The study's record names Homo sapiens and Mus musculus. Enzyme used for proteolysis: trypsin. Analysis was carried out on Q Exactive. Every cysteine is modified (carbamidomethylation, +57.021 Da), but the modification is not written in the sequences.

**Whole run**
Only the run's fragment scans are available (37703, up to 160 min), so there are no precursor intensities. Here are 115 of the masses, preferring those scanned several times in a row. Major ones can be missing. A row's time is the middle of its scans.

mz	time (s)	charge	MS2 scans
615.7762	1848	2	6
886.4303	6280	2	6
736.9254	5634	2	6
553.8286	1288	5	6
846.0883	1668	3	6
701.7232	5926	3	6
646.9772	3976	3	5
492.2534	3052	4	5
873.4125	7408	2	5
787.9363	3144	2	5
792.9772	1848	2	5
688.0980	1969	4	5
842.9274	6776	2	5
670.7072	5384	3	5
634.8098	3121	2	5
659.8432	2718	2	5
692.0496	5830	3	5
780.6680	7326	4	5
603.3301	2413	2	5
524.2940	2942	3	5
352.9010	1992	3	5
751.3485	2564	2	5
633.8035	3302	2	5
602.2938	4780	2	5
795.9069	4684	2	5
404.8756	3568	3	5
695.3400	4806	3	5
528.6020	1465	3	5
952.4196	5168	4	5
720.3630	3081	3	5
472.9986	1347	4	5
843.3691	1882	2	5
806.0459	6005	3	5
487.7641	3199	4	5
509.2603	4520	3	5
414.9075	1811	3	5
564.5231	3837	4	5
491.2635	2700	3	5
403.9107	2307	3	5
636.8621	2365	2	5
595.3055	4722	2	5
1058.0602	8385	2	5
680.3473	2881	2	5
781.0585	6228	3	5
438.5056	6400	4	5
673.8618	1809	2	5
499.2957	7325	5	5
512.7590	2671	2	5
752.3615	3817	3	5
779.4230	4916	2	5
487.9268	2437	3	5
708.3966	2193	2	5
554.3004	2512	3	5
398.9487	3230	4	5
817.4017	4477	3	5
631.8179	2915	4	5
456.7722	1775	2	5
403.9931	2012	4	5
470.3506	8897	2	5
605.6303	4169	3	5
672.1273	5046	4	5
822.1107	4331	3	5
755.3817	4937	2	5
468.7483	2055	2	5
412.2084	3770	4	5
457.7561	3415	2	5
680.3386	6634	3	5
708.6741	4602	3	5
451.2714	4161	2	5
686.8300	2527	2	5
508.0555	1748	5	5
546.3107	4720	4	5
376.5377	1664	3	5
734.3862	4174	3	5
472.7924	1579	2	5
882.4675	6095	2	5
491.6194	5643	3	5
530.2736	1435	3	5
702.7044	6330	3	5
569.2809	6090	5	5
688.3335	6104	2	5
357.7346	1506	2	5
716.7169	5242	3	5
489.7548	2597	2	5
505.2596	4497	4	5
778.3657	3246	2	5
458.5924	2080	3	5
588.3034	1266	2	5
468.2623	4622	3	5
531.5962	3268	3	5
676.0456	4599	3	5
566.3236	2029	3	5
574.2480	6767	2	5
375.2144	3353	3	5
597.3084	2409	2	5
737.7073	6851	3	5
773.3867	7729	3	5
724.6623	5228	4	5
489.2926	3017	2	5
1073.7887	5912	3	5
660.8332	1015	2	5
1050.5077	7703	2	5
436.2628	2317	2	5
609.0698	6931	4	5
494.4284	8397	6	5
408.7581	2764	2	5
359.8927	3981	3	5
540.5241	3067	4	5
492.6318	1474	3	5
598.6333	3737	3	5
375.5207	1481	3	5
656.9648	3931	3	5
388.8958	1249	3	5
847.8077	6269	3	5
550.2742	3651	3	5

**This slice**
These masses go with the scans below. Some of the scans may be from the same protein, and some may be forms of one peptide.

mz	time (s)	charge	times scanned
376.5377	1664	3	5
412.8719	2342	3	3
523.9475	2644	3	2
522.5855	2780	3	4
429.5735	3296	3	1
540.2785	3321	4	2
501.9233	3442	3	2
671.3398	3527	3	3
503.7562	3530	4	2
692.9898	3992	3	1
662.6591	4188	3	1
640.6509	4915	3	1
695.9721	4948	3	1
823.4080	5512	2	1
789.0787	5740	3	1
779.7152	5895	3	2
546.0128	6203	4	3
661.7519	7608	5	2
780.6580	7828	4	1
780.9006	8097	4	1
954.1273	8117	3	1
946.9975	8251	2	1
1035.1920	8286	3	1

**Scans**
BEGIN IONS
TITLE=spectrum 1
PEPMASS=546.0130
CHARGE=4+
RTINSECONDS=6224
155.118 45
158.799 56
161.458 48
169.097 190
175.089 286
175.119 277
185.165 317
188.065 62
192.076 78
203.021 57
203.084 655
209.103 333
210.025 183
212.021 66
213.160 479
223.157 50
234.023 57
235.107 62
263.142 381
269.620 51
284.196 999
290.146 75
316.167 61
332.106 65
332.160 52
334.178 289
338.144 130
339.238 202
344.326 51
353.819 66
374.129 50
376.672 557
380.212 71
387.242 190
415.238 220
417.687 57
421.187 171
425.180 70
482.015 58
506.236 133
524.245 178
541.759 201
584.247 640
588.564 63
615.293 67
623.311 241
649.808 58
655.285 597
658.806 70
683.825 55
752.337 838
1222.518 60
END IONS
Matches:
1. AHESVVKSEDFSLPAYMDR [almost certain]
Protein: Cytochrome c oxidase subunit 4 isoform 1, mitochondrial (COX4I1, P13073)
Identified fragments: 175.12 = y(1), 290.15 = y(2), 421.19 = y(3), 584.25 = y(4), 655.29 = y(5), 752.34 = y(6), 376.67 = y(6)++, 209.10 = b(2), 338.14 = b(3), 425.18 = b(4), 524.25 = b(5), 623.31 = b(6), 541.76 = b(10)++, 615.29 = b(11)++, 658.81 = b(12)++, 506.24 = b(5)-H2O, 649.81 = b(12)-H2O++, 169.10 = PA internal, 235.11 = FS internal, 332.11 = SED internal, 332.16 = PAY internal

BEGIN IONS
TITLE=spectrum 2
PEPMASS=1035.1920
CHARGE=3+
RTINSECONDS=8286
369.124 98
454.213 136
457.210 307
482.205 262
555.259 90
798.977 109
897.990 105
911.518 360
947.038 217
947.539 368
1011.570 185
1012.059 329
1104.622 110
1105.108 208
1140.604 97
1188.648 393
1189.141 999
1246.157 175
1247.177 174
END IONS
Matches:
1. (pyro)-QCPIMDPAWEAPEGVPIDAIIFGGRRPK [highly likely]
Protein: Phosphoenolpyruvate carboxykinase [GTP], mitochondrial (PCK2, Q16822)
Identified fragments: 911.52 = y(17)++, 947.04 = y(18)++, 1011.57 = y(19)++, 1104.62 = y(20)++, 1188.65 = y(22)++, 1246.16 = y(23)++, 369.12 = b(3), 482.21 = b(4), 454.21 = a(4), 457.21 = PIMD internal, 555.26 = PAWEA internal, 947.54 = y(18)++ isotope, 1189.14 = y(22)++ isotope

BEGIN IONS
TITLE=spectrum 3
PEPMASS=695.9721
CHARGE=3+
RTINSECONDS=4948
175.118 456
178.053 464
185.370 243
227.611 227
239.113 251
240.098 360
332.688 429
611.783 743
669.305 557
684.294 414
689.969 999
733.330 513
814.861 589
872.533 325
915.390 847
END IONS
Matches:
1. QQSNYQDEQGEDWRFR [highly likely]
Protein: Centrosomal protein of 128 kDa (CEP128, Q6ZU80)
Identified fragments: 175.12 = y(1), 332.69 = y(4)++, 611.78 = y(9)++, 669.31 = y(10)++, 733.33 = y(11)++, 814.86 = y(12)++, 915.39 = y(14)++, 239.11 = b(2)-H2O, 240.10 = b(2)-NH3, 689.97 = precursor-H2O+++

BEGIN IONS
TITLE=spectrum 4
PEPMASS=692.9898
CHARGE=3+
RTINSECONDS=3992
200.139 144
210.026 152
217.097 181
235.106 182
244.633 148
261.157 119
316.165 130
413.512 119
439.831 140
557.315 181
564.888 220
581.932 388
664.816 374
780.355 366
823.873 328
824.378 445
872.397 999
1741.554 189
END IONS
Matches:
1. FSVPSGSSPGSQSDAEPRER [highly likely]
Protein: Centrosomal protein of 192 kDa (CEP192, Q8TEP8)
Identified fragments: 557.32 = y(4), 664.82 = y(12)++, 780.36 = y(15)++, 823.87 = y(16)++, 872.40 = y(17)++, 581.93 = y(17)+++, 235.11 = b(2), 217.10 = b(2)-H2O, 316.17 = b(3)-H2O, 824.38 = y(16)++ isotope

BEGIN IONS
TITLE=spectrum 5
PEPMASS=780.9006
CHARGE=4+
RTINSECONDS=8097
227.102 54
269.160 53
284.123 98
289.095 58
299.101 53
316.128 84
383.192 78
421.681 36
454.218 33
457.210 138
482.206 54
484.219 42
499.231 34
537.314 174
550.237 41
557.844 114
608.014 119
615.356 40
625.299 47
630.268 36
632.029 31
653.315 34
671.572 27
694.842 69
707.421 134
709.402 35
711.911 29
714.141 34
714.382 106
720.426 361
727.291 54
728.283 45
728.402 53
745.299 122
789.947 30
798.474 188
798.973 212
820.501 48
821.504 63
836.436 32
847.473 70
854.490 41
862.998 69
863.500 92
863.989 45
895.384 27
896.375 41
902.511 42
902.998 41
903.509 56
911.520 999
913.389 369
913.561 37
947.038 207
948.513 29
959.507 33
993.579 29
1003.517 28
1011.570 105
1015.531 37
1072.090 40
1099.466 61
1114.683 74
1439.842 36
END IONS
Compared with scan 2, this peptide measures about 17.02 Da heavier. The peaks in common include that scan's y(17)++, y(18)++ and y(19)++. Shifted by that mass: that scan's b(4) to 499.23.
Matches:
1. QCPIMDPAWEAPEGVPIDAIIFGGRRPK [highly likely]
Protein: Phosphoenolpyruvate carboxykinase [GTP], mitochondrial (PCK2, Q16822)
Identified fragments: 1114.68 = y(10), 557.84 = y(10)++, 615.36 = y(11)++, 1439.84 = y(13), 720.43 = y(13)++, 798.47 = y(15)++, 863.00 = y(16)++, 911.52 = y(17)++, 608.01 = y(17)+++, 947.04 = y(18)++, 1011.57 = y(19)++, 289.10 = b(2), 499.23 = b(4), 630.27 = b(5), 745.30 = b(6), 913.39 = b(8), 1099.47 = b(9), 711.91 = y(13)-NH3++, 789.95 = y(15)-NH3++, 854.49 = y(16)-NH3++, 902.51 = y(17)-H2O++, 903.00 = y(17)-NH3++, 482.21 = b(4)-NH3, 727.29 = b(6)-H2O, 728.28 = b(6)-NH3, 895.38 = b(8)-H2O, 896.38 = b(8)-NH3, 227.10 = PE internal, 284.12 = DPA internal, 316.13 = WE internal, 383.19 = PEGV internal, 457.21 = PIMD internal, 484.22 = PAWE internal, 625.30 = PIMDPA internal, 798.97 = y(15)++ isotope, 863.50 = y(16)++ isotope

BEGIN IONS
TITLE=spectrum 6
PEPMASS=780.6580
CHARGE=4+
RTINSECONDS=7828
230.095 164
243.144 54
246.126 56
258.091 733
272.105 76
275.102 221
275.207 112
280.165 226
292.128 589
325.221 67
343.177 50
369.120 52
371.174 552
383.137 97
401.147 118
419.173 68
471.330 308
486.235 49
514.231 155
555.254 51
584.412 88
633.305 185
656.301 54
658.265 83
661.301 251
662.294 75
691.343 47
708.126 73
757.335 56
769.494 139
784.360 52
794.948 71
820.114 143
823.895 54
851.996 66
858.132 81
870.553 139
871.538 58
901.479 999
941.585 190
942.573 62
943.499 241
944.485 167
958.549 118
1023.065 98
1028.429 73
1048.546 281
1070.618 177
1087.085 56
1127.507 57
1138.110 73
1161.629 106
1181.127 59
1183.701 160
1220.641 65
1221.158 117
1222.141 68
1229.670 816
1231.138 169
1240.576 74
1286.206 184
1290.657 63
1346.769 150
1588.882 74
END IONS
Matches:
1. YQPCLPSTQEDVINKYLEATGQLPVKK [almost certain]
Protein: Elongation factor G, mitochondrial (GFM1, Q96RP9)
Identified fragments: 275.21 = y(2), 471.33 = y(4), 584.41 = y(5), 769.49 = y(7), 870.55 = y(8), 941.59 = y(9), 1070.62 = y(10), 1183.70 = y(11), 1346.77 = y(12), 1588.88 = y(14), 794.95 = y(14)++, 958.55 = y(17)++, 1023.07 = y(18)++, 1087.09 = y(19)++, 1181.13 = y(21)++, 1229.67 = y(22)++, 820.11 = y(22)+++, 1286.21 = y(23)++, 943.50 = y(25)+++, 292.13 = b(2), 662.29 = b(5), 1220.64 = y(22)-H2O++, 1221.16 = y(22)-NH3++, 275.10 = b(2)-NH3, 371.17 = b(3)-H2O, 230.10 = PC-CO internal, 243.14 = NK internal, 258.09 = PC internal, 325.22 = PVK internal, 656.30 = PCLPST internal, 658.27 = PSTQED internal

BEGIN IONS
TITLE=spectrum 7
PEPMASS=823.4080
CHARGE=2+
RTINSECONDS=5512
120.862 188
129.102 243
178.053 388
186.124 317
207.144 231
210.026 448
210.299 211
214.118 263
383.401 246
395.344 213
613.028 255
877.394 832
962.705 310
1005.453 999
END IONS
Matches:
1. NVGTGLVGAPACGDVMK [about even]
Protein: Iron-sulfur cluster assembly enzyme ISCU (ISCU, Q9H1K1), if the peptide is right
Identified fragments: 877.39 = y(8), 1005.45 = y(10), 214.12 = b(2), 129.10 = y(1)-H2O, 186.12 = a(2)

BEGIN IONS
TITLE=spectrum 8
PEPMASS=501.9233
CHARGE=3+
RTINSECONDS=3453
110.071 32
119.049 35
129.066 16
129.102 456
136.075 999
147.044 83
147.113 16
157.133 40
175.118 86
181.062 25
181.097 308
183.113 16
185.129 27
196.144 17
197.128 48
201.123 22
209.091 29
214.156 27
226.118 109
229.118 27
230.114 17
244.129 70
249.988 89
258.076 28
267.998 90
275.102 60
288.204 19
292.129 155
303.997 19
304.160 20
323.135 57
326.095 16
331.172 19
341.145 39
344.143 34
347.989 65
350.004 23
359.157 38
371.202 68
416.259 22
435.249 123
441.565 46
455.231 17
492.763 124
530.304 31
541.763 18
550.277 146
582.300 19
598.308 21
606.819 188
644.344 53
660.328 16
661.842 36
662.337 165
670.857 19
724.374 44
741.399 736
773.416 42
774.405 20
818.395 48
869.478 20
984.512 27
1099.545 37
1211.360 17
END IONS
Matches:
1. YQIDDKPNNQIR [almost certain]
Protein: Large ribosomal subunit protein mL65 (MRPS30, Q9NP92)
Identified fragments: 175.12 = y(1), 288.20 = y(2), 416.26 = y(3), 530.30 = y(4), 644.34 = y(5), 741.40 = y(6), 371.20 = y(6)++, 435.25 = y(7)++, 984.51 = y(8), 492.76 = y(8)++, 1099.55 = y(9), 550.28 = y(9)++, 606.82 = y(10)++, 292.13 = b(2), 724.37 = y(6)-NH3, 541.76 = y(9)-NH3++, 598.31 = y(10)-NH3++, 661.84 = y(11)-H2O++, 662.34 = y(11)-NH3++, 275.10 = b(2)-NH3, 201.12 = ID-CO internal, 229.12 = ID internal, 244.13 = DK internal, 344.14 = IDD internal, 359.16 = DDK internal, 136.08 = imm Y

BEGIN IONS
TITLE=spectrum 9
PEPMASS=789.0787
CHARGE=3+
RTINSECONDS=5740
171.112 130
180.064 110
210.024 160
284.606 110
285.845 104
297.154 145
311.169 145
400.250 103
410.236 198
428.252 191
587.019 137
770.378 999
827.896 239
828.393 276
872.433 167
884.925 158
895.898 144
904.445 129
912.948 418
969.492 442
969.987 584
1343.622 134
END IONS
Matches:
1. LGASVIGIDPVDENIKTAQCHK [highly likely]
Protein: Ubiquinone biosynthesis O-methyltransferase, mitochondrial (COQ3, Q9NZJ6)
Identified fragments: 872.43 = y(7), 1343.62 = y(11), 770.38 = y(13)++, 827.90 = y(14)++, 912.95 = y(16)++, 969.49 = y(17)++, 171.11 = b(2), 428.25 = b(5), 904.45 = y(16)-NH3++, 311.17 = b(4)-H2O, 410.24 = b(5)-H2O, 828.39 = y(14)++ isotope, 969.99 = y(17)++ isotope

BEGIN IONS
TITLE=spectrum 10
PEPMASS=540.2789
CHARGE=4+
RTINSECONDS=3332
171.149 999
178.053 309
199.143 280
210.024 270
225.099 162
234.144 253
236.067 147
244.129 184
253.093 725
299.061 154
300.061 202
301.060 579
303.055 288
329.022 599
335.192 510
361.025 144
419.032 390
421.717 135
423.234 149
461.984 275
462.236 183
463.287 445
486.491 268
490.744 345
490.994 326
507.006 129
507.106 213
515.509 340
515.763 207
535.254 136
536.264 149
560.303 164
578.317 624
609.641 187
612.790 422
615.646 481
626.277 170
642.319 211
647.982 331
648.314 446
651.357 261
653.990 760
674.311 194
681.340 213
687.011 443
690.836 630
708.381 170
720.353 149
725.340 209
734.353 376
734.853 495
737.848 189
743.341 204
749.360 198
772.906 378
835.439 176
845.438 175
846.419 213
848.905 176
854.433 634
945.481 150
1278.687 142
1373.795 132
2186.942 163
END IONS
Matches:
1. VVDHYENPRNVGSLDKTSK [almost certain]
Protein: Iron-sulfur cluster assembly enzyme ISCU (ISCU, Q9H1K1)
Identified fragments: 234.14 = y(2), 335.19 = y(3), 463.29 = y(4), 578.32 = y(5), 835.44 = y(8), 651.36 = y(12)++, 708.38 = y(13)++, 772.91 = y(14)++, 854.43 = y(15)++, 615.65 = y(16)+++, 461.98 = y(16)++++, 653.99 = y(17)+++, 490.74 = y(17)++++, 687.01 = y(18)+++, 515.51 = y(18)++++, 199.14 = b(2), 743.34 = b(6), 612.79 = b(10)++, 690.84 = b(12)++, 734.35 = b(13)++, 642.32 = b(17)+++, 560.30 = y(5)-H2O, 845.44 = y(15)-H2O++, 725.34 = b(13)-H2O++, 171.15 = a(2), 225.10 = DH-CO internal, 244.13 = DK internal, 253.09 = DH internal, 462.24 = y(16)++++ isotope, 490.99 = y(17)++++ isotope, 515.76 = y(18)++++ isotope, 734.85 = b(13)++ isotope

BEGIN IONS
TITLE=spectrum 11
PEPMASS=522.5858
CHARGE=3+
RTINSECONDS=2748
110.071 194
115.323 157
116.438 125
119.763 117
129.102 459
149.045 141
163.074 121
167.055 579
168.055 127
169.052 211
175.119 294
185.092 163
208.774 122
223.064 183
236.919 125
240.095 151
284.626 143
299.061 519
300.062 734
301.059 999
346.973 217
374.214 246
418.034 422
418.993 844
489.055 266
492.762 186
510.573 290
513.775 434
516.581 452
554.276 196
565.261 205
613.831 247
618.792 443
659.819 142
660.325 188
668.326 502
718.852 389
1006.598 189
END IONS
Matches:
1. ETVEREKEQMMR [almost certain]
Protein: Ezrin (EZR, P15311)
Identified fragments: 175.12 = y(1), 565.26 = y(4), 554.28 = y(8)++, 618.79 = y(9)++, 668.33 = y(10)++, 718.85 = y(11)++, 659.82 = y(10)-NH3++, 516.58 = precursor-H2O+++, 660.33 = y(10)-NH3++ isotope

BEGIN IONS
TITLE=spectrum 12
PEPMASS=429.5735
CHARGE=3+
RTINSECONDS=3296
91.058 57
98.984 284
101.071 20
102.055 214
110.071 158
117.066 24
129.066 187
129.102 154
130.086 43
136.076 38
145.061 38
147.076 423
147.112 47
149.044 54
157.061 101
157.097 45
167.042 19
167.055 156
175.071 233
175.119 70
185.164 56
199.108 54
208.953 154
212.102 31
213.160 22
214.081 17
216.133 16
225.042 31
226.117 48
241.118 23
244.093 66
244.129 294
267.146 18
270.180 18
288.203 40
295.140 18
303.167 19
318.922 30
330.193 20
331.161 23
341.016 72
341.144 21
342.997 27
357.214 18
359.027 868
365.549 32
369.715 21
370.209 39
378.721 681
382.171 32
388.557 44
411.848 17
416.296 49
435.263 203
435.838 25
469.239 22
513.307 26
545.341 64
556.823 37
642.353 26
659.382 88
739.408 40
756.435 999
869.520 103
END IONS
Matches:
1. SSSGVIPNEKIR [almost certain]
Protein: Elongation factor G, mitochondrial (GFM1, Q96RP9)
Identified fragments: 175.12 = y(1), 288.20 = y(2), 416.30 = y(3), 545.34 = y(4), 659.38 = y(5), 330.19 = y(5)++, 756.44 = y(6), 378.72 = y(6)++, 869.52 = y(7), 435.26 = y(7)++, 513.31 = y(9)++, 556.82 = y(10)++, 175.07 = b(2), 642.35 = y(5)-NH3, 739.41 = y(6)-NH3, 369.72 = y(6)-H2O++, 370.21 = y(6)-NH3++, 157.06 = b(2)-H2O, 244.09 = b(3)-H2O, 147.08 = a(2), 117.07 = SG-CO internal, 129.10 = GV-CO internal, 145.06 = SG internal, 157.10 = GV internal, 185.16 = VI-CO internal, 212.10 = PN internal, 213.16 = VI internal, 226.12 = SGV-H2O internal, 244.13 = SGV internal, 270.18 = GVI internal, 331.16 = SSGV internal, 341.14 = PNE internal, 357.21 = SGVI internal, 469.24 = PNEK internal, 102.06 = imm E

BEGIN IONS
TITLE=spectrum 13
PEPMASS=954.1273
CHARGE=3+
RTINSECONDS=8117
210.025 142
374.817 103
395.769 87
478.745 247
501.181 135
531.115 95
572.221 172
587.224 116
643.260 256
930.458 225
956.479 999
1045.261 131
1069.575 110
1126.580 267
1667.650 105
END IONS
Matches:
1. MRGMQVINPMGWDAFGLPAENAAVER [about even]
Protein: Leucine--tRNA ligase, mitochondrial (LARS2, Q15031), if the peptide is right
Identified fragments: 956.48 = y(9), 478.75 = y(9)++, 1069.58 = y(10), 1126.58 = y(11), 930.46 = b(8), 587.22 = PMGWD internal

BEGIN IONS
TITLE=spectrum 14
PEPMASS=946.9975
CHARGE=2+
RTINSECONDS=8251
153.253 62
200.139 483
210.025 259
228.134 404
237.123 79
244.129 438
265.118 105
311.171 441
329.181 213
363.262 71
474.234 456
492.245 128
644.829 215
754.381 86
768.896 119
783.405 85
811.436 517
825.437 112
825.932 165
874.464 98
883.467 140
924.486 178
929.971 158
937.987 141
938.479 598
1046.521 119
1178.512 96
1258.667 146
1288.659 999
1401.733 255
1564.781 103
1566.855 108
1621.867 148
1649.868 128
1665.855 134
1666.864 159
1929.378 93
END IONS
Matches:
1. INYTINIM(ox)ELKTNGPR [highly likely]
Protein: Glutamate receptor 2 (GRIA2, P42262)
Identified fragments: 1288.66 = y(11), 644.83 = y(11)++, 1401.73 = y(12), 1665.86 = y(14), 228.13 = b(2), 492.25 = b(4), 1564.78 = b(13), 474.23 = b(4)-H2O, 200.14 = a(2), 937.99 = precursor-H2O++, 938.48 = precursor-NH3++, 237.12 = YT-CO internal, 265.12 = YT internal, 311.17 = TIN-H2O internal, 329.18 = TIN internal, 1666.86 = y(14) isotope

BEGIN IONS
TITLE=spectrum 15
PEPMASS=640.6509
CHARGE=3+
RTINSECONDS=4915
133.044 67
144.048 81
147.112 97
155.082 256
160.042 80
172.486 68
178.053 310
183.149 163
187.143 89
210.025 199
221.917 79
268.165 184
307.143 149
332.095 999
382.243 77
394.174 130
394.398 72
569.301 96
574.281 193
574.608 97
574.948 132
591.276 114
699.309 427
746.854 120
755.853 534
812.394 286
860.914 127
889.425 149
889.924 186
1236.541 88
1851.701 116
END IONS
Matches:
1. AAGPLLTDECRTLQSCK [almost certain]
Protein: ADP-ribose glycohydrolase MACROD1 (MACROD1, Q9BQ69)
Identified fragments: 147.11 = y(1), 307.14 = y(2), 394.17 = y(3), 591.28 = y(9)++, 699.31 = y(11)++, 755.85 = y(12)++, 812.39 = y(13)++, 860.91 = y(14)++, 574.28 = y(14)+++, 889.43 = y(15)++, 746.85 = y(12)-H2O++, 268.17 = GPL internal, 133.04 = imm C(cam), 889.92 = y(15)++ isotope

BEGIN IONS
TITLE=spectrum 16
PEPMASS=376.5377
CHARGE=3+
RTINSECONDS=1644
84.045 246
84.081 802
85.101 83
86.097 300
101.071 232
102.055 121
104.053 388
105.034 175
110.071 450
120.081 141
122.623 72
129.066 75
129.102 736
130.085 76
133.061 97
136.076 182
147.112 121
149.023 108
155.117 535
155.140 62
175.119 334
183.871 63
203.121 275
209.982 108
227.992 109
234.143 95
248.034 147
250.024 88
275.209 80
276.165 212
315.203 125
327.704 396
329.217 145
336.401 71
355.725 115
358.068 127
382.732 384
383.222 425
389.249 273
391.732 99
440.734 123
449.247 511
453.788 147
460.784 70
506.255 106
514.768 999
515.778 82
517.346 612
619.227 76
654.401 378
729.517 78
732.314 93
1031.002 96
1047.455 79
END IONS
Matches:
1. VMDQHKLTR [almost certain]
Protein: Ezrin (EZR, P15311)
Identified fragments: 175.12 = y(1), 276.17 = y(2), 389.25 = y(3), 517.35 = y(4), 654.40 = y(5), 327.70 = y(5)++, 391.73 = y(6)++, 449.25 = y(7)++, 514.77 = y(8)++, 382.73 = y(6)-H2O++, 383.22 = y(6)-NH3++, 440.73 = y(7)-NH3++, 506.26 = y(8)-NH3++, 203.12 = a(2), 84.05 = imm Q-NH3, 84.08 = imm K-NH3, 86.10 = imm L/I, 101.07 = imm Q, 104.05 = imm M, 110.07 = imm H

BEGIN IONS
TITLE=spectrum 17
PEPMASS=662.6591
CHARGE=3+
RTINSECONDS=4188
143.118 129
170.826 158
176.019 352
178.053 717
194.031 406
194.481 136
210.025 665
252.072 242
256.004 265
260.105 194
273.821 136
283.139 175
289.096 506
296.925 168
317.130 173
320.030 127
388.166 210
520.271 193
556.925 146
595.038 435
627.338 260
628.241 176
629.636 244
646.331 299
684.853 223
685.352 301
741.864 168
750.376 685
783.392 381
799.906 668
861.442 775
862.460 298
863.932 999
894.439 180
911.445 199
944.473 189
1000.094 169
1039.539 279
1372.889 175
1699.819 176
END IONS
Matches:
1. VCGAVMDTLKQHGAGAGGTR [almost certain]
Protein: 5-aminolevulinate synthase, non-specific, mitochondrial (ALAS1, P13196)
Identified fragments: 646.33 = y(8), 783.39 = y(9), 911.45 = y(10), 1039.54 = y(11), 520.27 = y(11)++, 627.34 = y(13)++, 684.85 = y(14)++, 750.38 = y(15)++, 799.91 = y(16)++, 863.93 = y(18)++, 629.64 = y(19)+++, 260.11 = b(2), 317.13 = b(3), 388.17 = b(4), 741.86 = y(15)-NH3++, 289.10 = CGA internal, 685.35 = y(14)++ isotope

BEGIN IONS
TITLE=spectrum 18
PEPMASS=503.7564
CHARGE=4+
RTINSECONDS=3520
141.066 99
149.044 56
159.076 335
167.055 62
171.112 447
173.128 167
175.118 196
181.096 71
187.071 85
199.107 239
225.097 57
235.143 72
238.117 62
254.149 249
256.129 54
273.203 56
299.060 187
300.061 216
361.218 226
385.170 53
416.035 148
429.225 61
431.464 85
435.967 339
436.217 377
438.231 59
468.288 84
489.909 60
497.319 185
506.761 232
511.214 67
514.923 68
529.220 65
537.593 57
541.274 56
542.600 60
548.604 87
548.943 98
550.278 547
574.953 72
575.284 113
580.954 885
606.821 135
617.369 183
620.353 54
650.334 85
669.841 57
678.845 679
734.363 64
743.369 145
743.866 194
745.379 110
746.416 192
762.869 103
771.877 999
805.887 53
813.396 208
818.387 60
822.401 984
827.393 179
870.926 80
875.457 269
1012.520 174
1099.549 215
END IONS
Matches:
1. ASLPTGEGSISHEEQKSVR [almost certain]
Protein: MICOS complex subunit MIC25 (CHCHD6, Q9BRQ6)
Identified fragments: 175.12 = y(1), 361.22 = y(3), 617.37 = y(5), 746.42 = y(6), 875.46 = y(7), 438.23 = y(7)++, 1012.52 = y(8), 506.76 = y(8)++, 1099.55 = y(9), 550.28 = y(9)++, 606.82 = y(10)++, 650.33 = y(11)++, 678.85 = y(12)++, 743.37 = y(13)++, 771.88 = y(14)++, 514.92 = y(14)+++, 822.40 = y(15)++, 548.60 = y(15)+++, 870.93 = y(16)++, 580.95 = y(16)+++, 435.97 = y(16)++++, 159.08 = b(2), 429.23 = y(7)-H2O++, 541.27 = y(9)-H2O++, 669.84 = y(12)-H2O++, 734.36 = y(13)-H2O++, 762.87 = y(14)-H2O++, 813.40 = y(15)-H2O++, 141.07 = b(2)-H2O, 254.15 = b(3)-H2O, 171.11 = PT-CO internal, 181.10 = PT-H2O internal, 187.07 = GE internal, 199.11 = PT internal, 225.10 = SH internal, 238.12 = PTG-H2O internal, 256.13 = PTG internal, 385.17 = PTGE internal, 529.22 = PTGEGS internal, 436.22 = y(16)++++ isotope, 548.94 = y(15)+++ isotope, 743.87 = y(13)++ isotope

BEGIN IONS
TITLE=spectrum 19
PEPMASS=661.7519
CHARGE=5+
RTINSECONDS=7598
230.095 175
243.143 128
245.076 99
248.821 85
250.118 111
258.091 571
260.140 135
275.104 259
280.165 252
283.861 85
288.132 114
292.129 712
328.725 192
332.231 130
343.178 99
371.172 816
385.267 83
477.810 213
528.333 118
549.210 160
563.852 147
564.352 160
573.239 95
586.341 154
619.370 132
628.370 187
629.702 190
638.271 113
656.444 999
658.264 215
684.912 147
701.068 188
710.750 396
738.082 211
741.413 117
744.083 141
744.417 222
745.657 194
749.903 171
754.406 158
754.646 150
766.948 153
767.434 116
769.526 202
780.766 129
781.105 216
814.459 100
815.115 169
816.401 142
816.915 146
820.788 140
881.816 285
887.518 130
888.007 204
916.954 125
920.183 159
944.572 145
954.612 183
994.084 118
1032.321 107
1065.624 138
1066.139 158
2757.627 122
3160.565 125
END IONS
Against scan 6, this peptide measures about 185.12 Da heavier. The peaks in common include scan 6's b(2). Shifted by that mass, divided by the ion's charge: that scan's y(4) to 656.44 (y(6) here), y(5) to 769.53 (y(7) here), y(7) to 954.61 (y(9) here), y(14)++ to 887.52 (y(16)++ here), y(22)+++ to 881.82 (y(24)+++ here).
Matches:
1. YQPCLPSTQEDVINKYLEATGQLPVKKGK [almost certain]
Protein: Elongation factor G, mitochondrial (GFM1, Q96RP9)
Identified fragments: 332.23 = y(3), 656.44 = y(6), 328.73 = y(6)++, 769.53 = y(7), 385.27 = y(7)++, 954.61 = y(9), 477.81 = y(9)++, 528.33 = y(10)++, 563.85 = y(11)++, 628.37 = y(12)++, 684.91 = y(13)++, 887.52 = y(16)++, 629.70 = y(17)+++, 701.07 = y(19)+++, 744.08 = y(20)+++, 881.82 = y(24)+++, 292.13 = b(2), 549.21 = b(4), 619.37 = y(12)-H2O++, 275.10 = b(2)-NH3, 371.17 = b(3)-H2O, 230.10 = PC-CO internal, 243.14 = NK internal, 245.08 = ED internal, 258.09 = PC internal, 658.26 = PSTQED internal, 564.35 = y(11)++ isotope, 744.42 = y(20)+++ isotope

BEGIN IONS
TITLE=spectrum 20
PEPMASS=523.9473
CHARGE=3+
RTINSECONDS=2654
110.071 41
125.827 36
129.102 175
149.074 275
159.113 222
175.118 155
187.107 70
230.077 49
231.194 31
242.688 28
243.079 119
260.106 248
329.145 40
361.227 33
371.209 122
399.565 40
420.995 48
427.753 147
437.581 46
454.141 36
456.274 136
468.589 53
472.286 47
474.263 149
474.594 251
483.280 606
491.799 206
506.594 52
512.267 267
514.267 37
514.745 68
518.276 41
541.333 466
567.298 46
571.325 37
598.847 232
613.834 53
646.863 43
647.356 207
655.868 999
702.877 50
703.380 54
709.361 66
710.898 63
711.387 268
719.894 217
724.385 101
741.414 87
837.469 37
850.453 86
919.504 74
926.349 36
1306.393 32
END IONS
Matches:
1. MQNDVKLPQGQRR [almost certain]
Protein: Mitochondrial dicarboxylate carrier (SLC25A10, Q9UBX3)
Identified fragments: 175.12 = y(1), 741.41 = y(6), 371.21 = y(6)++, 427.75 = y(7)++, 491.80 = y(8)++, 541.33 = y(9)++, 598.85 = y(10)++, 399.57 = y(10)+++, 655.87 = y(11)++, 437.58 = y(11)+++, 719.89 = y(12)++, 260.11 = b(2), 724.39 = y(6)-NH3, 837.47 = y(7)-NH3, 646.86 = y(11)-H2O++, 647.36 = y(11)-NH3++, 710.90 = y(12)-H2O++, 711.39 = y(12)-NH3++, 243.08 = b(2)-NH3, 518.28 = precursor-NH3+++, 230.08 = ND internal, 329.15 = NDV internal, 567.30 = PQGQR internal

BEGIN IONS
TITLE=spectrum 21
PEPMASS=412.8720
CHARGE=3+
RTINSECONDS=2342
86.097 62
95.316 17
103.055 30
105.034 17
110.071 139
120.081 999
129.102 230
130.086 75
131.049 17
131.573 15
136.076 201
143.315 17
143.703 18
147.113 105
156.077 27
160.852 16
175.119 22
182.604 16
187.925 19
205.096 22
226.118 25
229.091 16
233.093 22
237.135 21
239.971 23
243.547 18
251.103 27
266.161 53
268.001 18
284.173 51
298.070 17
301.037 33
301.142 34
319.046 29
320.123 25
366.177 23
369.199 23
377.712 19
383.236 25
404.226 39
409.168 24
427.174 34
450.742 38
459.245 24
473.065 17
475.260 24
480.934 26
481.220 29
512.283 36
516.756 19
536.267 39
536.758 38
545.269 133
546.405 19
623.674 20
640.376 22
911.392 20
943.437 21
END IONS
Matches:
1. FGDYNKEVHK [almost certain]
Protein: Ezrin (EZR, P15311)
Identified fragments: 147.11 = y(1), 284.17 = y(2), 383.24 = y(3), 512.28 = y(4), 640.38 = y(5), 377.71 = y(6)++, 459.25 = y(7)++, 516.76 = y(8)++, 545.27 = y(9)++, 205.10 = b(2), 320.12 = b(3), 129.10 = y(1)-H2O, 130.09 = y(1)-NH3, 266.16 = y(2)-H2O, 369.20 = y(6)-NH3++, 536.27 = y(9)-H2O++, 536.76 = y(9)-NH3++, 237.14 = VH internal, 366.18 = EVH internal, 110.07 = imm H, 120.08 = imm F, 136.08 = imm Y

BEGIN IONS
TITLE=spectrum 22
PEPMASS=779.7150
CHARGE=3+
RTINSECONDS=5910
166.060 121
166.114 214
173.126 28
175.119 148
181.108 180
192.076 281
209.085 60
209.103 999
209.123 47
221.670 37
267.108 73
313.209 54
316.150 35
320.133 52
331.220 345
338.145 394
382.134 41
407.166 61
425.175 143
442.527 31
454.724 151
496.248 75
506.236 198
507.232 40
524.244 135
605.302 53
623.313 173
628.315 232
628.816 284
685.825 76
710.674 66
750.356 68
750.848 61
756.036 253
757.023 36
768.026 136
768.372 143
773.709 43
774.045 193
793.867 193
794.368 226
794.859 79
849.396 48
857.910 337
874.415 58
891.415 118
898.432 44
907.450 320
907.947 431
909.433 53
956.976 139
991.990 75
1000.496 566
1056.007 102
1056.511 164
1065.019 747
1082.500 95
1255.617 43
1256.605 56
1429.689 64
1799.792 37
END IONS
Against scan 1, the neutral mass is about 156.10 Da heavier. The peaks in common include that scan's b(2), b(3), b(4), b(5), b(6) and y(1). Moved by the same mass, divided by the ion's charge: that scan's y(6)++ to 454.72 (y(7)++ here).
Matches:
1. AHESVVKSEDFSLPAYMDRR [almost certain]
Protein: Cytochrome c oxidase subunit 4 isoform 1, mitochondrial (COX4I1, P13073)
Identified fragments: 175.12 = y(1), 331.22 = y(2), 166.11 = y(2)++, 454.72 = y(7)++, 1255.62 = y(10), 628.32 = y(10)++, 685.83 = y(11)++, 750.36 = y(12)++, 793.87 = y(13)++, 857.91 = y(14)++, 907.45 = y(15)++, 956.98 = y(16)++, 1000.50 = y(17)++, 1065.02 = y(18)++, 756.04 = y(19)+++, 209.10 = b(2), 338.15 = b(3), 425.18 = b(4), 524.24 = b(5), 623.31 = b(6), 1082.50 = b(10), 1429.69 = b(13), 313.21 = y(2)-H2O, 794.37 = y(6)-NH3, 891.42 = y(7)-NH3, 849.40 = y(14)-NH3++, 898.43 = y(15)-H2O++, 991.99 = y(17)-NH3++, 1056.01 = y(18)-H2O++, 1056.51 = y(18)-NH3++, 320.13 = b(3)-H2O, 407.17 = b(4)-H2O, 506.24 = b(5)-H2O, 605.30 = b(6)-H2O, 181.11 = a(2), 496.25 = a(5), 773.71 = precursor-H2O+++, 774.05 = precursor-NH3+++, 267.11 = HE internal, 316.15 = ESV internal, 628.82 = y(10)++ isotope, 907.95 = y(15)++ isotope

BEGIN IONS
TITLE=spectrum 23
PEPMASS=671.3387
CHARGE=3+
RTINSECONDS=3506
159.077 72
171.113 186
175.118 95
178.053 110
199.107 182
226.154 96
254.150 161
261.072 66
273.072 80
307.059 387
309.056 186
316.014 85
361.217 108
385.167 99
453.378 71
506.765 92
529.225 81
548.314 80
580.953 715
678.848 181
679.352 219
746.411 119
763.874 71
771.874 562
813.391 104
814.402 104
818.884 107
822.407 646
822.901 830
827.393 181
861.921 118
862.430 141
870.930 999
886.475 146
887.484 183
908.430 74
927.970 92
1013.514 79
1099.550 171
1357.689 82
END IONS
The same neutral mass as scan 18, in a different charge state and at about the same time. Recurring here: that scan's y(6), y(8)++, y(9), y(12)++, y(14)++, y(15)++, y(16)++ and y(16)+++.
Matches:
1. ASLPTGEGSISHEEQKSVR [almost certain]
Protein: MICOS complex subunit MIC25 (CHCHD6, Q9BRQ6)
Identified fragments: 175.12 = y(1), 361.22 = y(3), 746.41 = y(6), 506.77 = y(8)++, 1099.55 = y(9), 678.85 = y(12)++, 771.87 = y(14)++, 822.41 = y(15)++, 870.93 = y(16)++, 580.95 = y(16)+++, 159.08 = b(2), 813.39 = y(15)-H2O++, 861.92 = y(16)-H2O++, 862.43 = y(16)-NH3++, 254.15 = b(3)-H2O, 171.11 = PT-CO internal, 199.11 = PT internal, 529.23 = PTGEGS internal, 679.35 = y(12)++ isotope, 822.90 = y(15)++ isotope

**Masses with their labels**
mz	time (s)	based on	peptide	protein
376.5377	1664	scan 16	VMDQHKLTR	EZR
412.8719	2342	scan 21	FGDYNKEVHK	EZR
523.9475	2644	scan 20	MQNDVKLPQGQRR	SLC25A10
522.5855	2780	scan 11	ETVEREKEQMMR	EZR
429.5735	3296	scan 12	SSSGVIPNEKIR	GFM1
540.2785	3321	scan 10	VVDHYENPRNVGSLDKTSK	ISCU
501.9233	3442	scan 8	YQIDDKPNNQIR	MRPS30
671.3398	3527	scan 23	ASLPTGEGSISHEEQKSVR	CHCHD6
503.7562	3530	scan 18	ASLPTGEGSISHEEQKSVR	CHCHD6
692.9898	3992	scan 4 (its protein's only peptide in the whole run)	FSVPSGSSPGSQSDAEPRER	CEP192 (rests on one peptide)
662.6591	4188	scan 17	VCGAVMDTLKQHGAGAGGTR	ALAS1
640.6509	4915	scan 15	AAGPLLTDECRTLQSCK	MACROD1
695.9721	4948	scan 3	QQSNYQDEQGEDWRFR	CEP128
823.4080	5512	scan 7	NVGTGLVGAPACGDVMK (uncertain)	ISCU, if the peptide is right
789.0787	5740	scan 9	LGASVIGIDPVDENIKTAQCHK	COQ3
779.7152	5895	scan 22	AHESVVKSEDFSLPAYMDRR	COX4I1
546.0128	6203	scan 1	AHESVVKSEDFSLPAYMDR	COX4I1
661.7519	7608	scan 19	YQPCLPSTQEDVINKYLEATGQLPVKKGK	GFM1
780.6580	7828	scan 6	YQPCLPSTQEDVINKYLEATGQLPVKK	GFM1
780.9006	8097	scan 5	QCPIMDPAWEAPEGVPIDAIIFGGRRPK	PCK2
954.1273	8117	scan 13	MRGMQVINPMGWDAFGLPAENAAVER (uncertain)	LARS2, if the peptide is right
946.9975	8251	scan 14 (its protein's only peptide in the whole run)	INYTINIM(ox)ELKTNGPR	GRIA2 (rests on one peptide)
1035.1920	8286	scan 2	(pyro)-QCPIMDPAWEAPEGVPIDAIIFGGRRPK	PCK2

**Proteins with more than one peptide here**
- Scans 1 and 22: 2 peptides of Cytochrome c oxidase subunit 4 isoform 1, mitochondrial (COX4I1, P13073). These scans cover residues 23-42 of its 169 residues.
- Scans 6, 12 and 19: 3 peptides of Elongation factor G, mitochondrial (GFM1, Q96RP9). These scans cover residues 36-47 and 720-748 of its 751 residues.
- Scans 11, 16 and 21: 3 peptides of Ezrin (EZR, P15311). These scans cover residues 134-143, 157-165 and 331-342 of its 586 residues.